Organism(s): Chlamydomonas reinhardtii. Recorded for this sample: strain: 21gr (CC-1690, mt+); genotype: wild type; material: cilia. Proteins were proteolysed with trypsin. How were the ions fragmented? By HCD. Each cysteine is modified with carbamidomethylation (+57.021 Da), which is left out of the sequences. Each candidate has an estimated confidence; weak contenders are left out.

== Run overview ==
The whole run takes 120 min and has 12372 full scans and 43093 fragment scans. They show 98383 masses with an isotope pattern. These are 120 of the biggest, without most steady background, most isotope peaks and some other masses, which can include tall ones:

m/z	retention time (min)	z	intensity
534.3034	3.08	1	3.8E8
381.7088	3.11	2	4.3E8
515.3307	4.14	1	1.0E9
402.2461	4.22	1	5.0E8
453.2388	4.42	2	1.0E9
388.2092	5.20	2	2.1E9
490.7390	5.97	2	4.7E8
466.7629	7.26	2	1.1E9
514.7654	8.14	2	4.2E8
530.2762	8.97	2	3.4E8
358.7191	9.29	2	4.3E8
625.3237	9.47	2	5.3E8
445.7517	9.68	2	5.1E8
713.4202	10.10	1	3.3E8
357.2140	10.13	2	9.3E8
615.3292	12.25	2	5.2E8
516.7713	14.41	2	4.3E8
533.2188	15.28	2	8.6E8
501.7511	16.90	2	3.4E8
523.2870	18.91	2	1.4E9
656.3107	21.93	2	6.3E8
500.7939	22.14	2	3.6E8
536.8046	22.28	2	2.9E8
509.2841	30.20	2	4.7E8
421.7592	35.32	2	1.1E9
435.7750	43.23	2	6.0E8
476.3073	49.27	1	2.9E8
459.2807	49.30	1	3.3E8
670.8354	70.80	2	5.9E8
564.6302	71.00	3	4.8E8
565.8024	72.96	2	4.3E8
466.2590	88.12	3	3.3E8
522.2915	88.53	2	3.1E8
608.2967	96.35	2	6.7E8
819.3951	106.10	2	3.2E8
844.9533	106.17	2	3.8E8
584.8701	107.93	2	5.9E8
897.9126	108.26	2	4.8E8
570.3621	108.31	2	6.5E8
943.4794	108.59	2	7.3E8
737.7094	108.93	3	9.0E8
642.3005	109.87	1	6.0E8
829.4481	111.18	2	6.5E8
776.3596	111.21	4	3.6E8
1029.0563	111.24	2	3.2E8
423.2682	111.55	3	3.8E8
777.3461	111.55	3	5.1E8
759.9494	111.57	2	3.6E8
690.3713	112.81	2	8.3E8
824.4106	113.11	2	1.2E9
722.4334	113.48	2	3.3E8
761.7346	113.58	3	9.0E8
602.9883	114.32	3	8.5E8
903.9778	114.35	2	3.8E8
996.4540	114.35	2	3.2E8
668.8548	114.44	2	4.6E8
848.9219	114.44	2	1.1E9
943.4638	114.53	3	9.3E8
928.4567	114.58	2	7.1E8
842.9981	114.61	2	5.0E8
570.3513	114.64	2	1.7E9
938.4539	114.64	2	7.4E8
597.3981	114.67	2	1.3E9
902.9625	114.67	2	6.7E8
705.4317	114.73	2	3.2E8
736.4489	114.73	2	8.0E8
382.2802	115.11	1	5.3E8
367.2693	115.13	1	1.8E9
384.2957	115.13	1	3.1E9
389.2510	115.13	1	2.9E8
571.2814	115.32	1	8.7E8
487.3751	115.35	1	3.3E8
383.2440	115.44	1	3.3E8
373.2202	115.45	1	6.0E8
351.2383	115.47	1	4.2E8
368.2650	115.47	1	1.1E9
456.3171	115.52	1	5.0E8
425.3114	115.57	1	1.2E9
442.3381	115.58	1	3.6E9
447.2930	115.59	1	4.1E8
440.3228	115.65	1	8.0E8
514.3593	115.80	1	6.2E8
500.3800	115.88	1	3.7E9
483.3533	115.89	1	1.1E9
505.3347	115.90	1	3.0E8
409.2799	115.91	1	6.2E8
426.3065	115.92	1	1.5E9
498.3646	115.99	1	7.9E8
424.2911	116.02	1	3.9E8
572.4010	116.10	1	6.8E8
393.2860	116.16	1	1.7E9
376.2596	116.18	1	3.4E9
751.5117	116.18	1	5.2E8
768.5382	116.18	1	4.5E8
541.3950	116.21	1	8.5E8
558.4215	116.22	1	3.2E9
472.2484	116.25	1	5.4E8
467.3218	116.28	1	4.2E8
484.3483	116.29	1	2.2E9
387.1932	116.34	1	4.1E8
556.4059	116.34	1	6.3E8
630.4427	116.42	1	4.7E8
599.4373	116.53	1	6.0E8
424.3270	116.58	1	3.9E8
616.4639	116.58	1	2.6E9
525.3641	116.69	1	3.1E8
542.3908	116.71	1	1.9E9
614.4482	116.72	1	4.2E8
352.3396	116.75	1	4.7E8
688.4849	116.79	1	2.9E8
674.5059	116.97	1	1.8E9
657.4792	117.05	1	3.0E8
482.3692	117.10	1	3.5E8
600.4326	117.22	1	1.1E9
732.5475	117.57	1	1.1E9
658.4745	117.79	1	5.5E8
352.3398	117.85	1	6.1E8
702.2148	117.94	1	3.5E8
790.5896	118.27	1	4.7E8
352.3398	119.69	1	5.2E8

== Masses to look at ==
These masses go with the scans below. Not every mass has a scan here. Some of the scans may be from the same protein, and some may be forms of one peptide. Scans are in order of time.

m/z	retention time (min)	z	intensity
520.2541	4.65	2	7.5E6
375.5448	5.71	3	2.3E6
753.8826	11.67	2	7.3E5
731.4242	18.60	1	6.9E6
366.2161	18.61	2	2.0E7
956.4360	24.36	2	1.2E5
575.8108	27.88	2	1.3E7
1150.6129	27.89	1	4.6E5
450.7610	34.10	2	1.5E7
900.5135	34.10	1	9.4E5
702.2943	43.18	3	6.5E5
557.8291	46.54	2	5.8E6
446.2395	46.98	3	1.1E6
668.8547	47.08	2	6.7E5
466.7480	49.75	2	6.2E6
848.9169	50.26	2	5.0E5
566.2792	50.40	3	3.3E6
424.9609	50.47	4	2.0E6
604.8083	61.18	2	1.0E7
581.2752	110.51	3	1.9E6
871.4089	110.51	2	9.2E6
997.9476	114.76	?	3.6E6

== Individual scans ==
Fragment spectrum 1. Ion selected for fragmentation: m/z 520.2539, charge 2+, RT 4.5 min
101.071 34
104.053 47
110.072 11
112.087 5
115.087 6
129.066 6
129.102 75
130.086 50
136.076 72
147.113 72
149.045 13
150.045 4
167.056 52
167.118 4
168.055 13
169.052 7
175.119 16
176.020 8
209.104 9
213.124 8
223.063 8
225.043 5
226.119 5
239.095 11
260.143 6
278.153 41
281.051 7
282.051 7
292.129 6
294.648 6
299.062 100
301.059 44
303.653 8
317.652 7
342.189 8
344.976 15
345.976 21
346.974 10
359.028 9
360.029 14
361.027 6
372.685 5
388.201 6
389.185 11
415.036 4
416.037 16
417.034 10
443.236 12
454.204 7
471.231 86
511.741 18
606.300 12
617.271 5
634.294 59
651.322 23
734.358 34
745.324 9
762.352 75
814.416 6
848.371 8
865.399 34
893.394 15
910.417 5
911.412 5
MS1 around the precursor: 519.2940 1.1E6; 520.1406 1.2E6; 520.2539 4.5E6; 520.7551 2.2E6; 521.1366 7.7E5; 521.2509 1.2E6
Assignments: Imm-Q = 101.071, Imm-M = 104.053, Imm-R-NH3 = 112.087, y1-H2O = 129.102, y1-NH3 = 130.086, Imm-Y = 136.076, y1 = 147.113, y2-H2O = 260.143, y2 = 278.153, int YQ = 292.129, b5(2+) = 317.652, b3 = 342.189, y3-H2O = 388.201, y3-NH3 = 389.185, a4 = 443.236, b4-NH3 = 454.204, b4 = 471.231, p-NH3(2+) = 511.741, a5 = 606.300, b5-NH3 = 617.271, b5 = 634.294, a6 = 734.358, b6-NH3 = 745.324, b6 = 762.352, a7 = 865.399, b7 = 893.394
Assignment: RANEYQMK - very high, 99%
Protein: Meiosis-specific nuclear structural protein 1 (CHLRE_17g737100v5, A0A2K3CRG7)

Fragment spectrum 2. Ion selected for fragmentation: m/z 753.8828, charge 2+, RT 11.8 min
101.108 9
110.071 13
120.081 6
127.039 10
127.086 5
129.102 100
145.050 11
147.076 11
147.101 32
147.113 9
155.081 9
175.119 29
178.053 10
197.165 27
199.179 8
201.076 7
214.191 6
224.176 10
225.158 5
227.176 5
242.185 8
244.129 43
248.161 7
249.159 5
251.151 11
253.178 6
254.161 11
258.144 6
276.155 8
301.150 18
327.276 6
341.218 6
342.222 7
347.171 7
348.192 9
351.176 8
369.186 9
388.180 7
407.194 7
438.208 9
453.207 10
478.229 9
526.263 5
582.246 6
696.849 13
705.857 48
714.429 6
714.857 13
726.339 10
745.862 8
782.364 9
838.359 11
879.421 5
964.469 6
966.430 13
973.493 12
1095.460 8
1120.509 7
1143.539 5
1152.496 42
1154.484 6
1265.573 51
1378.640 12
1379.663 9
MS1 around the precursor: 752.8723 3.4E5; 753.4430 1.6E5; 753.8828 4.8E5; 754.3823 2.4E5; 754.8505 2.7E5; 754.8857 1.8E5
Assignments: a1 = 101.108, y1 = 175.119, a2 = 214.191, b2-H2O = 224.176, b2-NH3 = 225.158, b2 = 242.185, a3 = 327.276, y3 = 453.207, y4 = 582.246, y6 = 838.359, y7 = 966.430, y8 = 1095.460, y9 = 1152.496, y10 = 1265.573, y11 = 1378.640
Assignment: KIIGEQQQEYDR - very high, 99%
Protein: Meiosis-specific nuclear structural protein 1 (CHLRE_17g737100v5, A0A2K3CRG7)

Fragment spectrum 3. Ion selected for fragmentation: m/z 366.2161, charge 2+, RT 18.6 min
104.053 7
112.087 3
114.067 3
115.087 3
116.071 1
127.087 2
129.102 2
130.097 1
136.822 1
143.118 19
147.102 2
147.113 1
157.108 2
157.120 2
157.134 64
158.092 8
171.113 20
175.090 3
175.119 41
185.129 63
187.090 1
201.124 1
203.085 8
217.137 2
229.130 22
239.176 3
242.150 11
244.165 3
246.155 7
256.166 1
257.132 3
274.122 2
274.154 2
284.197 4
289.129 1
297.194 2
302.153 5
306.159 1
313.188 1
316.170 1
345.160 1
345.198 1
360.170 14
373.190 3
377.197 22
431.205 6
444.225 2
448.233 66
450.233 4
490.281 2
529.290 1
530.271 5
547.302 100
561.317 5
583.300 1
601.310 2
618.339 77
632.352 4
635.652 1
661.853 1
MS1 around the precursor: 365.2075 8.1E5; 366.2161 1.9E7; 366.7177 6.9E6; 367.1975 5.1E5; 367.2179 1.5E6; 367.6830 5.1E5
Assignments: Imm-M = 104.053, Imm-R-NH3 = 112.087, int AV-CO = 143.118, y1-H2O = 157.108, a2 = 157.134, y1-NH3 = 158.092, int AV = 171.113, int AM-CO = 175.090, y1 = 175.119, b2 = 185.129, int AM = 203.085, y2-NH3 = 229.130, int AVA = 242.150, y2 = 246.155, int AMA = 274.122, y5(2+) = 274.154, b3 = 284.197, int VAM = 302.153, y3-NH3 = 360.170, int AVAM = 373.190, y3 = 377.197, y4-NH3 = 431.205, y4 = 448.233, y5-NH3 = 530.271, y5 = 547.302, y6-NH3 = 601.310, y6 = 618.339
Assignment: IAVAMAR - very high, 99%
Protein: Meiosis-specific nuclear structural protein 1 (CHLRE_17g737100v5, A0A2K3CRG7)

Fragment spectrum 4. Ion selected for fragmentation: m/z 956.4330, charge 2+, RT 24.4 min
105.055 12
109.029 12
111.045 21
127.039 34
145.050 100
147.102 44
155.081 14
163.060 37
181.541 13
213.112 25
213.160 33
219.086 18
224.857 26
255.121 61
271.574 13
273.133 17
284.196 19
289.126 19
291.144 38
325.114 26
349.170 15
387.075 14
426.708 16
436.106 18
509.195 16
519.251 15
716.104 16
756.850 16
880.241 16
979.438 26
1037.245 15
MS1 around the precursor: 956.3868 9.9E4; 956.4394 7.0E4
Assignments: nothing assigned
Assignment: unidentified

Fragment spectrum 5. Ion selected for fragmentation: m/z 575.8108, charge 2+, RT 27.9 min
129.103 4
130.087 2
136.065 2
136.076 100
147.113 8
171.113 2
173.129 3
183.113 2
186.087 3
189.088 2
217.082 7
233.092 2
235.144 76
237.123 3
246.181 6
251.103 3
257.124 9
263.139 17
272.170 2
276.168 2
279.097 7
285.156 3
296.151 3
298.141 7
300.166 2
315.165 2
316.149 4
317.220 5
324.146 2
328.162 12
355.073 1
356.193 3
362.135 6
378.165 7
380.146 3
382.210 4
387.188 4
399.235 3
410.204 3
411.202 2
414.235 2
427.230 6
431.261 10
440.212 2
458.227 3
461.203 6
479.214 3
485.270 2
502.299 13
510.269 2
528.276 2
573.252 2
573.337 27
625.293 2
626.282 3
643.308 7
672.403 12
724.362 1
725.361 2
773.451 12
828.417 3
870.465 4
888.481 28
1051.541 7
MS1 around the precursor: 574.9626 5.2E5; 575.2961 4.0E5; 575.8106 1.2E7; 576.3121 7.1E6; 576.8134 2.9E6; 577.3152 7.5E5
Assignments: y1-H2O = 129.103, y1-NH3 = 130.087, Imm-Y = 136.076, y1 = 147.113, int VA = 171.113, int AN = 186.087, int DT-CO = 189.088, int DT = 217.082, a2 = 235.144, y2 = 246.181, int YD-CO = 251.103, int AAN = 257.124, b2 = 263.139, int YD = 279.097, int NAV = 285.156, int DTV-H2O = 298.141, int DTV = 316.149, y3 = 317.220, int AANA = 328.162, int VAAN = 356.193, int YDT-H2O = 362.135, b3 = 378.165, int YDT = 380.146, int DTVA = 387.188, y4-NH3 = 414.235, y4 = 431.261, b4-H2O = 461.203, b4 = 479.214, y5-NH3 = 485.270, y5 = 502.299, y6 = 573.337, y7 = 672.403, y8 = 773.451, y9-H2O = 870.465, y9 = 888.481, y10 = 1051.541
Assignment: VYDTVAANAVK - very high, 99%
Protein: Meiosis-specific nuclear structural protein 1 (CHLRE_17g737100v5, A0A2K3CRG7)

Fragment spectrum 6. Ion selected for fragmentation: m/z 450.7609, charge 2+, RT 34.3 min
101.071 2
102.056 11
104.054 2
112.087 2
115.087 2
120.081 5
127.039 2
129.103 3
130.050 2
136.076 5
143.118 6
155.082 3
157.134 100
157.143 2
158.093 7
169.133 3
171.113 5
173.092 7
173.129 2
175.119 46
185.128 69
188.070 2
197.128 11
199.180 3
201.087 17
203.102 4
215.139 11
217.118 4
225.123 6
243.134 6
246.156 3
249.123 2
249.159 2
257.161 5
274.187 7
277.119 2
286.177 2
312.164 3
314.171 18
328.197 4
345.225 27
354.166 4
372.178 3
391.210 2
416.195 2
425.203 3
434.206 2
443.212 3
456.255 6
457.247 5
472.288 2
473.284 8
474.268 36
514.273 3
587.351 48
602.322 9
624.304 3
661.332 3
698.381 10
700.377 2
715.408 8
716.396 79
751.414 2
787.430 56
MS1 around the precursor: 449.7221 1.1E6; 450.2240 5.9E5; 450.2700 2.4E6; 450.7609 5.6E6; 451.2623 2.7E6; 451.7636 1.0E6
Assignments: Imm-E = 102.056, Imm-R-NH3 = 112.087, int AV-CO = 143.118, a2 = 157.134, y1-NH3 = 158.093, int AV = 171.113, int AE-CO = 173.092, y1 = 175.119, b2 = 185.128, int AE = 201.087, int EL-CO = 215.139, int EL-H2O = 225.123, int EL = 243.134, y2-NH3 = 257.161, y2 = 274.187, a3 = 286.177, b3 = 314.171, y3-NH3 = 328.197, y3 = 345.225, int ELE-H2O = 354.166, int ELE = 372.178, int AELE = 443.212, y4-H2O = 456.255, y4 = 474.268, y5 = 587.351, y6-H2O = 698.381, y6 = 716.396, y7 = 787.430
Assignment: LAELEAVR - very high, 99%
Protein: Meiosis-specific nuclear structural protein 1 (CHLRE_17g737100v5, A0A2K3CRG7)

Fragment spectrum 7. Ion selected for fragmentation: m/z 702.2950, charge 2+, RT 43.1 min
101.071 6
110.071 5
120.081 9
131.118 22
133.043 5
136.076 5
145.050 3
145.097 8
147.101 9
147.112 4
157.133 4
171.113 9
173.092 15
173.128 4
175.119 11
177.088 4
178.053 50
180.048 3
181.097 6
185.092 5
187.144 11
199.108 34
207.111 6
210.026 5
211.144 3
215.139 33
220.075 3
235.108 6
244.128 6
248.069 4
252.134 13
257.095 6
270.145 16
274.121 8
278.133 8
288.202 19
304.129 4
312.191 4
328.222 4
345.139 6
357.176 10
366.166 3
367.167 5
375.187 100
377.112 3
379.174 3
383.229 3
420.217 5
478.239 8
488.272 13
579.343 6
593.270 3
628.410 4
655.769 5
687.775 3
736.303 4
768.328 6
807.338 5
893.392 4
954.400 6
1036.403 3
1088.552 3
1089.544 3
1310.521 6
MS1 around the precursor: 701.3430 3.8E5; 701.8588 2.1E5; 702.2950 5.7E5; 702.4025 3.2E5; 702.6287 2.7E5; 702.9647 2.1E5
Assignments: nothing assigned
Assignment: no confident match

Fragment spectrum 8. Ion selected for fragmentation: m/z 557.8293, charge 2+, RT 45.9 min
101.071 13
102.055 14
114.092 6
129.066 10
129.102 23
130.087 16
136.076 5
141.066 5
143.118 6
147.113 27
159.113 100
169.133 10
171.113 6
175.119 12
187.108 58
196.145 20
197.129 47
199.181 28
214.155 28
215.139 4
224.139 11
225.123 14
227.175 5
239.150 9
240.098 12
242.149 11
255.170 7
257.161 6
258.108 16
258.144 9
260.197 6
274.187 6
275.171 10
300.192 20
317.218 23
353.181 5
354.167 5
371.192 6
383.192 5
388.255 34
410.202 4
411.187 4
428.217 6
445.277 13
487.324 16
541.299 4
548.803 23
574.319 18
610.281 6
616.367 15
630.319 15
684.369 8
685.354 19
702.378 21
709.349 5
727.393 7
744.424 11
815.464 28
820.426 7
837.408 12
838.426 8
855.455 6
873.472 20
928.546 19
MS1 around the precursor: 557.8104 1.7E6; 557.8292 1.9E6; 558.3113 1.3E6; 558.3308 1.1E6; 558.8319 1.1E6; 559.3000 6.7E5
Assignments: Imm-Q = 101.071, Imm-E = 102.055, y1-H2O = 129.102, y1-NH3 = 130.087, int GL-CO = 143.118, y1 = 147.113, a2 = 159.113, int GL = 171.113, b2 = 187.108, int II-CO = 199.181, int II = 227.175, int QE-H2O = 240.098, y2-H2O = 257.161, int QE = 258.108, y2-NH3 = 258.144, y2 = 275.171, b3 = 300.192, y3 = 388.255, int IQEG = 428.217, y4 = 445.277, y5 = 574.319, y6-H2O = 684.369, y6-NH3 = 685.354, y6 = 702.378, b7 = 727.393, y7 = 815.464, y8 = 928.546
Assignment: SVIIQEGLQK - very high, 99%
Protein: Carbonic anhydrase (Cah6, Q6S7R9)
Apparently also in the isolation window: QLEQEVAGLK, 2+, precursor 557.81. Ions: b2 = 242.149, y2 = 260.197, y3 = 317.218, b3 = 371.192, y5 = 487.324, y6 = 616.367, y7 = 744.424, y8 = 873.472

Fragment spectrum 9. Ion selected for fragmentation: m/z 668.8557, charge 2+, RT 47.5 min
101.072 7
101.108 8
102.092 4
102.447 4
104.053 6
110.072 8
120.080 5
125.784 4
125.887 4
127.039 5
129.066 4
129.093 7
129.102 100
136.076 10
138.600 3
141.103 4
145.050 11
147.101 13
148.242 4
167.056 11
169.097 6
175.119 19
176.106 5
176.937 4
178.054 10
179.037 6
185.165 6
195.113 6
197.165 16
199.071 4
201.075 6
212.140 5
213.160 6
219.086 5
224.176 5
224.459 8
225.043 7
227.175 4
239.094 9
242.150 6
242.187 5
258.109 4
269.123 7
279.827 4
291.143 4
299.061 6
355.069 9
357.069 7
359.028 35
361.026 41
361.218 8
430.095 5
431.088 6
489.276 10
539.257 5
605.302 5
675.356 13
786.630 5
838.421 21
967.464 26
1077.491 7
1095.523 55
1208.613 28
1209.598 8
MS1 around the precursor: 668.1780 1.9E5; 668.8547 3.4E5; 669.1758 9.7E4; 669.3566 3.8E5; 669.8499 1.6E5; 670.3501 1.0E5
Assignments: Imm-Q = 101.072, a1 = 101.108, Imm-Y = 136.076, y1 = 175.119, b2-H2O = 224.176, b2 = 242.187, y3 = 361.218, y4 = 489.276, y8-H2O(2+) = 539.257, y5 = 675.356, y6 = 838.421, y7 = 967.464, y8 = 1095.523, y9 = 1208.613
Assignment: KIQEYWQSVR - very high, 99%
Protein: Meiosis-specific nuclear structural protein 1 (CHLRE_17g737100v5, A0A2K3CRG7)

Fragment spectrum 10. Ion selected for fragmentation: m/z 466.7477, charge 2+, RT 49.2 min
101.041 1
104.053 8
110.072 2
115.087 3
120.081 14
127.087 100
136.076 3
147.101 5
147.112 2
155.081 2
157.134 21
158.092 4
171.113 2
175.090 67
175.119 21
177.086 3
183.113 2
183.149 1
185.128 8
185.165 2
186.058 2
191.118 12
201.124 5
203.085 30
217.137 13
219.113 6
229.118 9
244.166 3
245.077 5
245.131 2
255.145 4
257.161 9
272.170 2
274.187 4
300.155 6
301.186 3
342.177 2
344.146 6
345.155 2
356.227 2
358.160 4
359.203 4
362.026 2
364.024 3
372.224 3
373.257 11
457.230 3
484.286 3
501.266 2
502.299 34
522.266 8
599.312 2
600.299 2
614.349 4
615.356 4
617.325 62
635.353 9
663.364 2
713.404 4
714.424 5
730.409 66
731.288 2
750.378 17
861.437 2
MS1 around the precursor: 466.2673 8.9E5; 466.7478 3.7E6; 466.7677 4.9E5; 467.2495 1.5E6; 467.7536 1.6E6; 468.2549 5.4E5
Assignments: Imm-M = 104.053, y1-NH3 = 158.092, a2 = 175.090, y1 = 175.119, int ID-CO = 201.124, b2 = 203.085, int MI-CO = 217.137, int ID = 229.118, int DE = 245.077, int MI = 245.131, y2-NH3 = 257.161, y2 = 274.187, int DEV = 344.146, y3-NH3 = 356.227, int IDE = 358.160, y3 = 373.257, int IDEV = 457.230, y4-H2O = 484.286, y4 = 502.299, y5-H2O = 599.312, y5-NH3 = 600.299, y5 = 617.325, y6 = 730.409
Assignment: AMIDEVVR - very high, 99%
Protein: Meiosis-specific nuclear structural protein 1 (CHLRE_17g737100v5, A0A2K3CRG7)

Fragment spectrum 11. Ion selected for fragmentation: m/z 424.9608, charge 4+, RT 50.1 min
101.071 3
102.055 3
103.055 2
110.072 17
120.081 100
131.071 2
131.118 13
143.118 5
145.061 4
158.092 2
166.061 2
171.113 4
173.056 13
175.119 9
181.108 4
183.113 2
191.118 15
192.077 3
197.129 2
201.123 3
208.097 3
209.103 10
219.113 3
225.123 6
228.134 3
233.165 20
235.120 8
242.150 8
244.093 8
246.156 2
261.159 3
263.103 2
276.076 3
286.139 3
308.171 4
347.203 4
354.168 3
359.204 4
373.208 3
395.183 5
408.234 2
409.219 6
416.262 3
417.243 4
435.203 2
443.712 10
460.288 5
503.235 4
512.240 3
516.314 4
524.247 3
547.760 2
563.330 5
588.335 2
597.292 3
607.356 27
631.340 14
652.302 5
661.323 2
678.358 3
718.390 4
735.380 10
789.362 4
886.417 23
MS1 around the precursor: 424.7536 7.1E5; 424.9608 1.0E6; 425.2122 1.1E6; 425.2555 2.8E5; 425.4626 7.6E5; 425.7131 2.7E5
Assignments: Imm-Q = 101.071, Imm-H = 110.072, Imm-F = 120.081, int AV-CO = 143.118, int DG-CO = 145.061, y1-NH3 = 158.092, int AV = 171.113, int DG = 173.056, y1 = 175.119, int AH-CO = 181.108, int AH = 209.103, int GAV = 228.134, a2 = 233.165, int HP = 235.120, int AVA = 242.150, int QD = 244.093, b2 = 261.159, int DF = 263.103, int LDG = 286.139, int VAH = 308.171, y6(2+) = 395.183, y3 = 409.219, y7-NH3(2+) = 435.203, y7(2+) = 443.712, y8-H2O(2+) = 503.235, y8(2+) = 512.240, y4 = 524.247, y9(2+) = 547.760, y10(2+) = 597.292, y5 = 652.302, y12(2+) = 661.323, y6 = 789.362, y7 = 886.417
Assignment: FLDGAVAHPHQDFSR - very high, 99%
Protein: Carbonic anhydrase (Cah6, Q6S7R9)

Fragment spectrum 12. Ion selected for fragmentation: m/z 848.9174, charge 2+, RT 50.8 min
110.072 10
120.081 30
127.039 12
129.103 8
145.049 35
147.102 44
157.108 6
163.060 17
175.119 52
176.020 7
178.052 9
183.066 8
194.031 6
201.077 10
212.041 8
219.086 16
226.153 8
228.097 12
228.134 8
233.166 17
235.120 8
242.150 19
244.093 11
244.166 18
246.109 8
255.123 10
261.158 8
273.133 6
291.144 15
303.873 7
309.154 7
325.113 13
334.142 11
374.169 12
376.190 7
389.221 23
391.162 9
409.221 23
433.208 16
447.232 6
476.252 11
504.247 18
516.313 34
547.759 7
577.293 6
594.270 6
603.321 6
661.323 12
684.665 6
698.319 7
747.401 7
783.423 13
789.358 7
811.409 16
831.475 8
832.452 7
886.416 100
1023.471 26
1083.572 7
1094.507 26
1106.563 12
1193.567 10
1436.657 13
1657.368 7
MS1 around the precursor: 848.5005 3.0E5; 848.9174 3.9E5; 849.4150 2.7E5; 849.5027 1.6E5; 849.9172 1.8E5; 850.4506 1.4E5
Same neutral mass as scan 11, at another charge. Shared peaks include scan 11's b2, y1, y3, y6, y7, y9(2+) and y12(2+).
Assignments: Imm-H = 110.072, Imm-F = 120.081, y1-H2O = 157.108, y1 = 175.119, int GAV = 228.134, a2 = 233.166, int HP = 235.120, int AVA = 242.150, int QD = 244.093, b2 = 261.158, b3 = 376.190, int QDF = 391.162, y3 = 409.221, b4 = 433.208, a5 = 476.252, b5 = 504.247, y9(2+) = 547.759, b6 = 603.321, y12(2+) = 661.323, y6 = 789.358, b8 = 811.409, y7 = 886.416, y8 = 1023.471, y9 = 1094.507, y10 = 1193.567, y13 = 1436.657
Assignment: FLDGAVAHPHQDFSR - very high, 99%
Protein: Carbonic anhydrase (Cah6, Q6S7R9)

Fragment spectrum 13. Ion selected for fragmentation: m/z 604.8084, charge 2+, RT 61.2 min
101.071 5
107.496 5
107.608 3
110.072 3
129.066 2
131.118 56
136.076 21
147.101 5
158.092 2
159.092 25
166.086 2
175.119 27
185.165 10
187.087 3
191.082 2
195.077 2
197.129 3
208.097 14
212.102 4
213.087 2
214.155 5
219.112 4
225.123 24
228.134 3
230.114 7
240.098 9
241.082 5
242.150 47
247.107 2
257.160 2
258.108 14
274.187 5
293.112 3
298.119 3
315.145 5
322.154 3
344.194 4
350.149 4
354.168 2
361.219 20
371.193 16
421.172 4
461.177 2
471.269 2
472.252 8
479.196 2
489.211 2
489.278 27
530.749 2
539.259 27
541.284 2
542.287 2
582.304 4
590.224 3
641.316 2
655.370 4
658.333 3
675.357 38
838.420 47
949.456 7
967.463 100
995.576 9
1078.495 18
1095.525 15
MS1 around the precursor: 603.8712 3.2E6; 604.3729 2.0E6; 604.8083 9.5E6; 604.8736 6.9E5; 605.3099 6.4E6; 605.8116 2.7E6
Against scan 9, the neutral mass is about 128.09 Da lighter. The peaks in common include scan 9's y1, y3, y4, y5, y6, y7 and y8.
Assignments: Imm-Q = 101.071, Imm-Y = 136.076, y1-NH3 = 158.092, Imm-W = 159.092, y1 = 175.119, a2 = 214.155, b2-NH3 = 225.123, int QE-CO = 230.114, int QE-H2O = 240.098, b2 = 242.150, y2-NH3 = 257.160, int QE = 258.108, y2 = 274.187, int EY = 293.112, int WQ = 315.145, int YW-CO = 322.154, y3-NH3 = 344.194, int YW = 350.149, b3-NH3 = 354.168, y3 = 361.219, b3 = 371.193, int QEY = 421.172, y4-H2O = 471.269, y4-NH3 = 472.252, int EYW = 479.196, y4 = 489.278, y8-H2O(2+) = 539.259, y5-NH3 = 658.333, y5 = 675.357, y6 = 838.420, y7-H2O = 949.456, y7 = 967.463, y8-NH3 = 1078.495, y8 = 1095.525
Assignment: IQEYWQSVR - very high, 99%
Protein: Meiosis-specific nuclear structural protein 1 (CHLRE_17g737100v5, A0A2K3CRG7)

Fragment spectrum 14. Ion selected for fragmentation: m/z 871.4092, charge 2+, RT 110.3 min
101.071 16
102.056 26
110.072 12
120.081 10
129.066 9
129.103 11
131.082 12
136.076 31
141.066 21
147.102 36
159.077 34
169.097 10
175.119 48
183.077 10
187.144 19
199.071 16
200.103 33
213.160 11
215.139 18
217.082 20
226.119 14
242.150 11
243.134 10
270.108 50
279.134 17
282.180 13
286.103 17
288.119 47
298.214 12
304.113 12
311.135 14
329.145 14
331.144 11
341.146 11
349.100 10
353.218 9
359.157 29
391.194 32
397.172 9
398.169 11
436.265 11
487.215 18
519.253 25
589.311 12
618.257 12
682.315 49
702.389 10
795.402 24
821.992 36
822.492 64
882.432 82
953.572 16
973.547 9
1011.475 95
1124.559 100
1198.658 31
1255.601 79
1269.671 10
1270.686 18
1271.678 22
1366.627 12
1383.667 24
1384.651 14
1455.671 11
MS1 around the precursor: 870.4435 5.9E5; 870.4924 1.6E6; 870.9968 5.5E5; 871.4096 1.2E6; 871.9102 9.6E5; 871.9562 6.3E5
Assignments: Imm-Q = 101.071, Imm-E = 102.056, a2 = 131.082, Imm-Y = 136.076, b2-H2O = 141.066, b2 = 159.077, y1 = 175.119, int SE-H2O = 199.071, int AQ = 200.103, int LE-CO = 215.139, int SE = 217.082, int LE = 243.134, b3-H2O = 270.108, b3 = 288.119, int EAQ-H2O = 311.135, int EAQ = 329.145, int AQM = 331.144, b4-H2O = 341.146, b4 = 359.157, y3 = 391.194, b5 = 487.215, y4 = 519.253, b6 = 618.257, y5 = 682.315, y6 = 795.402, y7 = 882.432, y8 = 1011.475, y9 = 1124.559, y10 = 1255.601, y11-NH3 = 1366.627, y11 = 1383.667
Assignment: ASEAQMLESLYQSER - very high, 99%
Protein: Meiosis-specific nuclear structural protein 1 (CHLRE_17g737100v5, A0A2K3CRG7)

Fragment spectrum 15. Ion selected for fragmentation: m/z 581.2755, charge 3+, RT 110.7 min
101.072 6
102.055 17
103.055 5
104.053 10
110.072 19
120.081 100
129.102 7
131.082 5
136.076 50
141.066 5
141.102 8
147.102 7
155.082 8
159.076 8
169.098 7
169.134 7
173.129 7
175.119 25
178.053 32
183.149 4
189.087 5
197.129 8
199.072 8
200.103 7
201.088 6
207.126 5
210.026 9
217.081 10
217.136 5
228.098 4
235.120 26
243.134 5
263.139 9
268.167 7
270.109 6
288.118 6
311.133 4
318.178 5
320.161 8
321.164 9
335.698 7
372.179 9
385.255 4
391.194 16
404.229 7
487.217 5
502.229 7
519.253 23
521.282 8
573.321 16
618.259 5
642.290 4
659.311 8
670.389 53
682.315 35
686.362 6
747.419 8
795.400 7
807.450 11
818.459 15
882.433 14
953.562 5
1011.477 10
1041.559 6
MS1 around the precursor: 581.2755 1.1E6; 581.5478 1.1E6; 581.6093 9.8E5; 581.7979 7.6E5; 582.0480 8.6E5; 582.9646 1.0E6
Same neutral mass as scan 14, in a different charge state and at about the same time. Shared peaks include that scan's b6, y1, y3, y4, y5, y6, y7 and y8.
Assignments: Imm-Q = 101.072, Imm-E = 102.055, Imm-M = 104.053, a2 = 131.082, Imm-Y = 136.076, b2-H2O = 141.066, b2 = 159.076, y1 = 175.119, b3-H2O = 270.109, b3 = 288.118, y3 = 391.194, b5 = 487.217, y4-NH3 = 502.229, y4 = 519.253, b6 = 618.259, y5 = 682.315, y6 = 795.400, y7 = 882.433, y8 = 1011.477
Assignment: ASEAQMLESLYQSER - very high, 99%
Protein: Meiosis-specific nuclear structural protein 1 (CHLRE_17g737100v5, A0A2K3CRG7)

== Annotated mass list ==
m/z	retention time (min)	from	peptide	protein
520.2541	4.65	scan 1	RANEYQMK	Meiosis-specific nuclear structural protein 1 (A0A2K3CRG7)
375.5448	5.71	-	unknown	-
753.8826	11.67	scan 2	KIIGEQQQEYDR	Meiosis-specific nuclear structural protein 1 (A0A2K3CRG7)
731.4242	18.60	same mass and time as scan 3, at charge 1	IAVAMAR	Meiosis-specific nuclear structural protein 1 (A0A2K3CRG7)
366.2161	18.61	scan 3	IAVAMAR	Meiosis-specific nuclear structural protein 1 (A0A2K3CRG7)
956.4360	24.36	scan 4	unknown	-
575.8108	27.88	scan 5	VYDTVAANAVK	Meiosis-specific nuclear structural protein 1 (A0A2K3CRG7)
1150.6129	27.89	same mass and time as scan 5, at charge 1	VYDTVAANAVK	Meiosis-specific nuclear structural protein 1 (A0A2K3CRG7)
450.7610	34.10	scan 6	LAELEAVR	Meiosis-specific nuclear structural protein 1 (A0A2K3CRG7)
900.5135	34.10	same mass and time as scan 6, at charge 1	LAELEAVR	Meiosis-specific nuclear structural protein 1 (A0A2K3CRG7)
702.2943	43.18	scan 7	unknown	-
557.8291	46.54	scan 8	SVIIQEGLQK	Cah6
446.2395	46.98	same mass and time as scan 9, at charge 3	KIQEYWQSVR	Meiosis-specific nuclear structural protein 1 (A0A2K3CRG7)
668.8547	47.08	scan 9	KIQEYWQSVR	Meiosis-specific nuclear structural protein 1 (A0A2K3CRG7)
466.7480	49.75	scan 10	AMIDEVVR	Meiosis-specific nuclear structural protein 1 (A0A2K3CRG7)
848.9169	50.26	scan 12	FLDGAVAHPHQDFSR	Cah6
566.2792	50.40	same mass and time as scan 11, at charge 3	FLDGAVAHPHQDFSR	Cah6
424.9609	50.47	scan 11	FLDGAVAHPHQDFSR	Cah6
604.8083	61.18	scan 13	IQEYWQSVR	Meiosis-specific nuclear structural protein 1 (A0A2K3CRG7)
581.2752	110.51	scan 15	ASEAQMLESLYQSER	Meiosis-specific nuclear structural protein 1 (A0A2K3CRG7)
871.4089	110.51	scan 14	ASEAQMLESLYQSER	Meiosis-specific nuclear structural protein 1 (A0A2K3CRG7)
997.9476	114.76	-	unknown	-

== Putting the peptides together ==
- Scans 1, 2, 3, 5, 6, 9, 10, 13, 14 and 15: 9 peptides of Meiosis-specific nuclear structural protein 1 (CHLRE_17g737100v5, A0A2K3CRG7). These scans cover residues 51-61, 75-89, 104-110, 156-167, 215-222, 225-232, 280-289 and 363-370 of its 505 residues.
- Scans 8, 11 and 12: 2 peptides of Carbonic anhydrase (Cah6, Q6S7R9). These scans cover residues 72-86 and 226-235 of its 264 residues.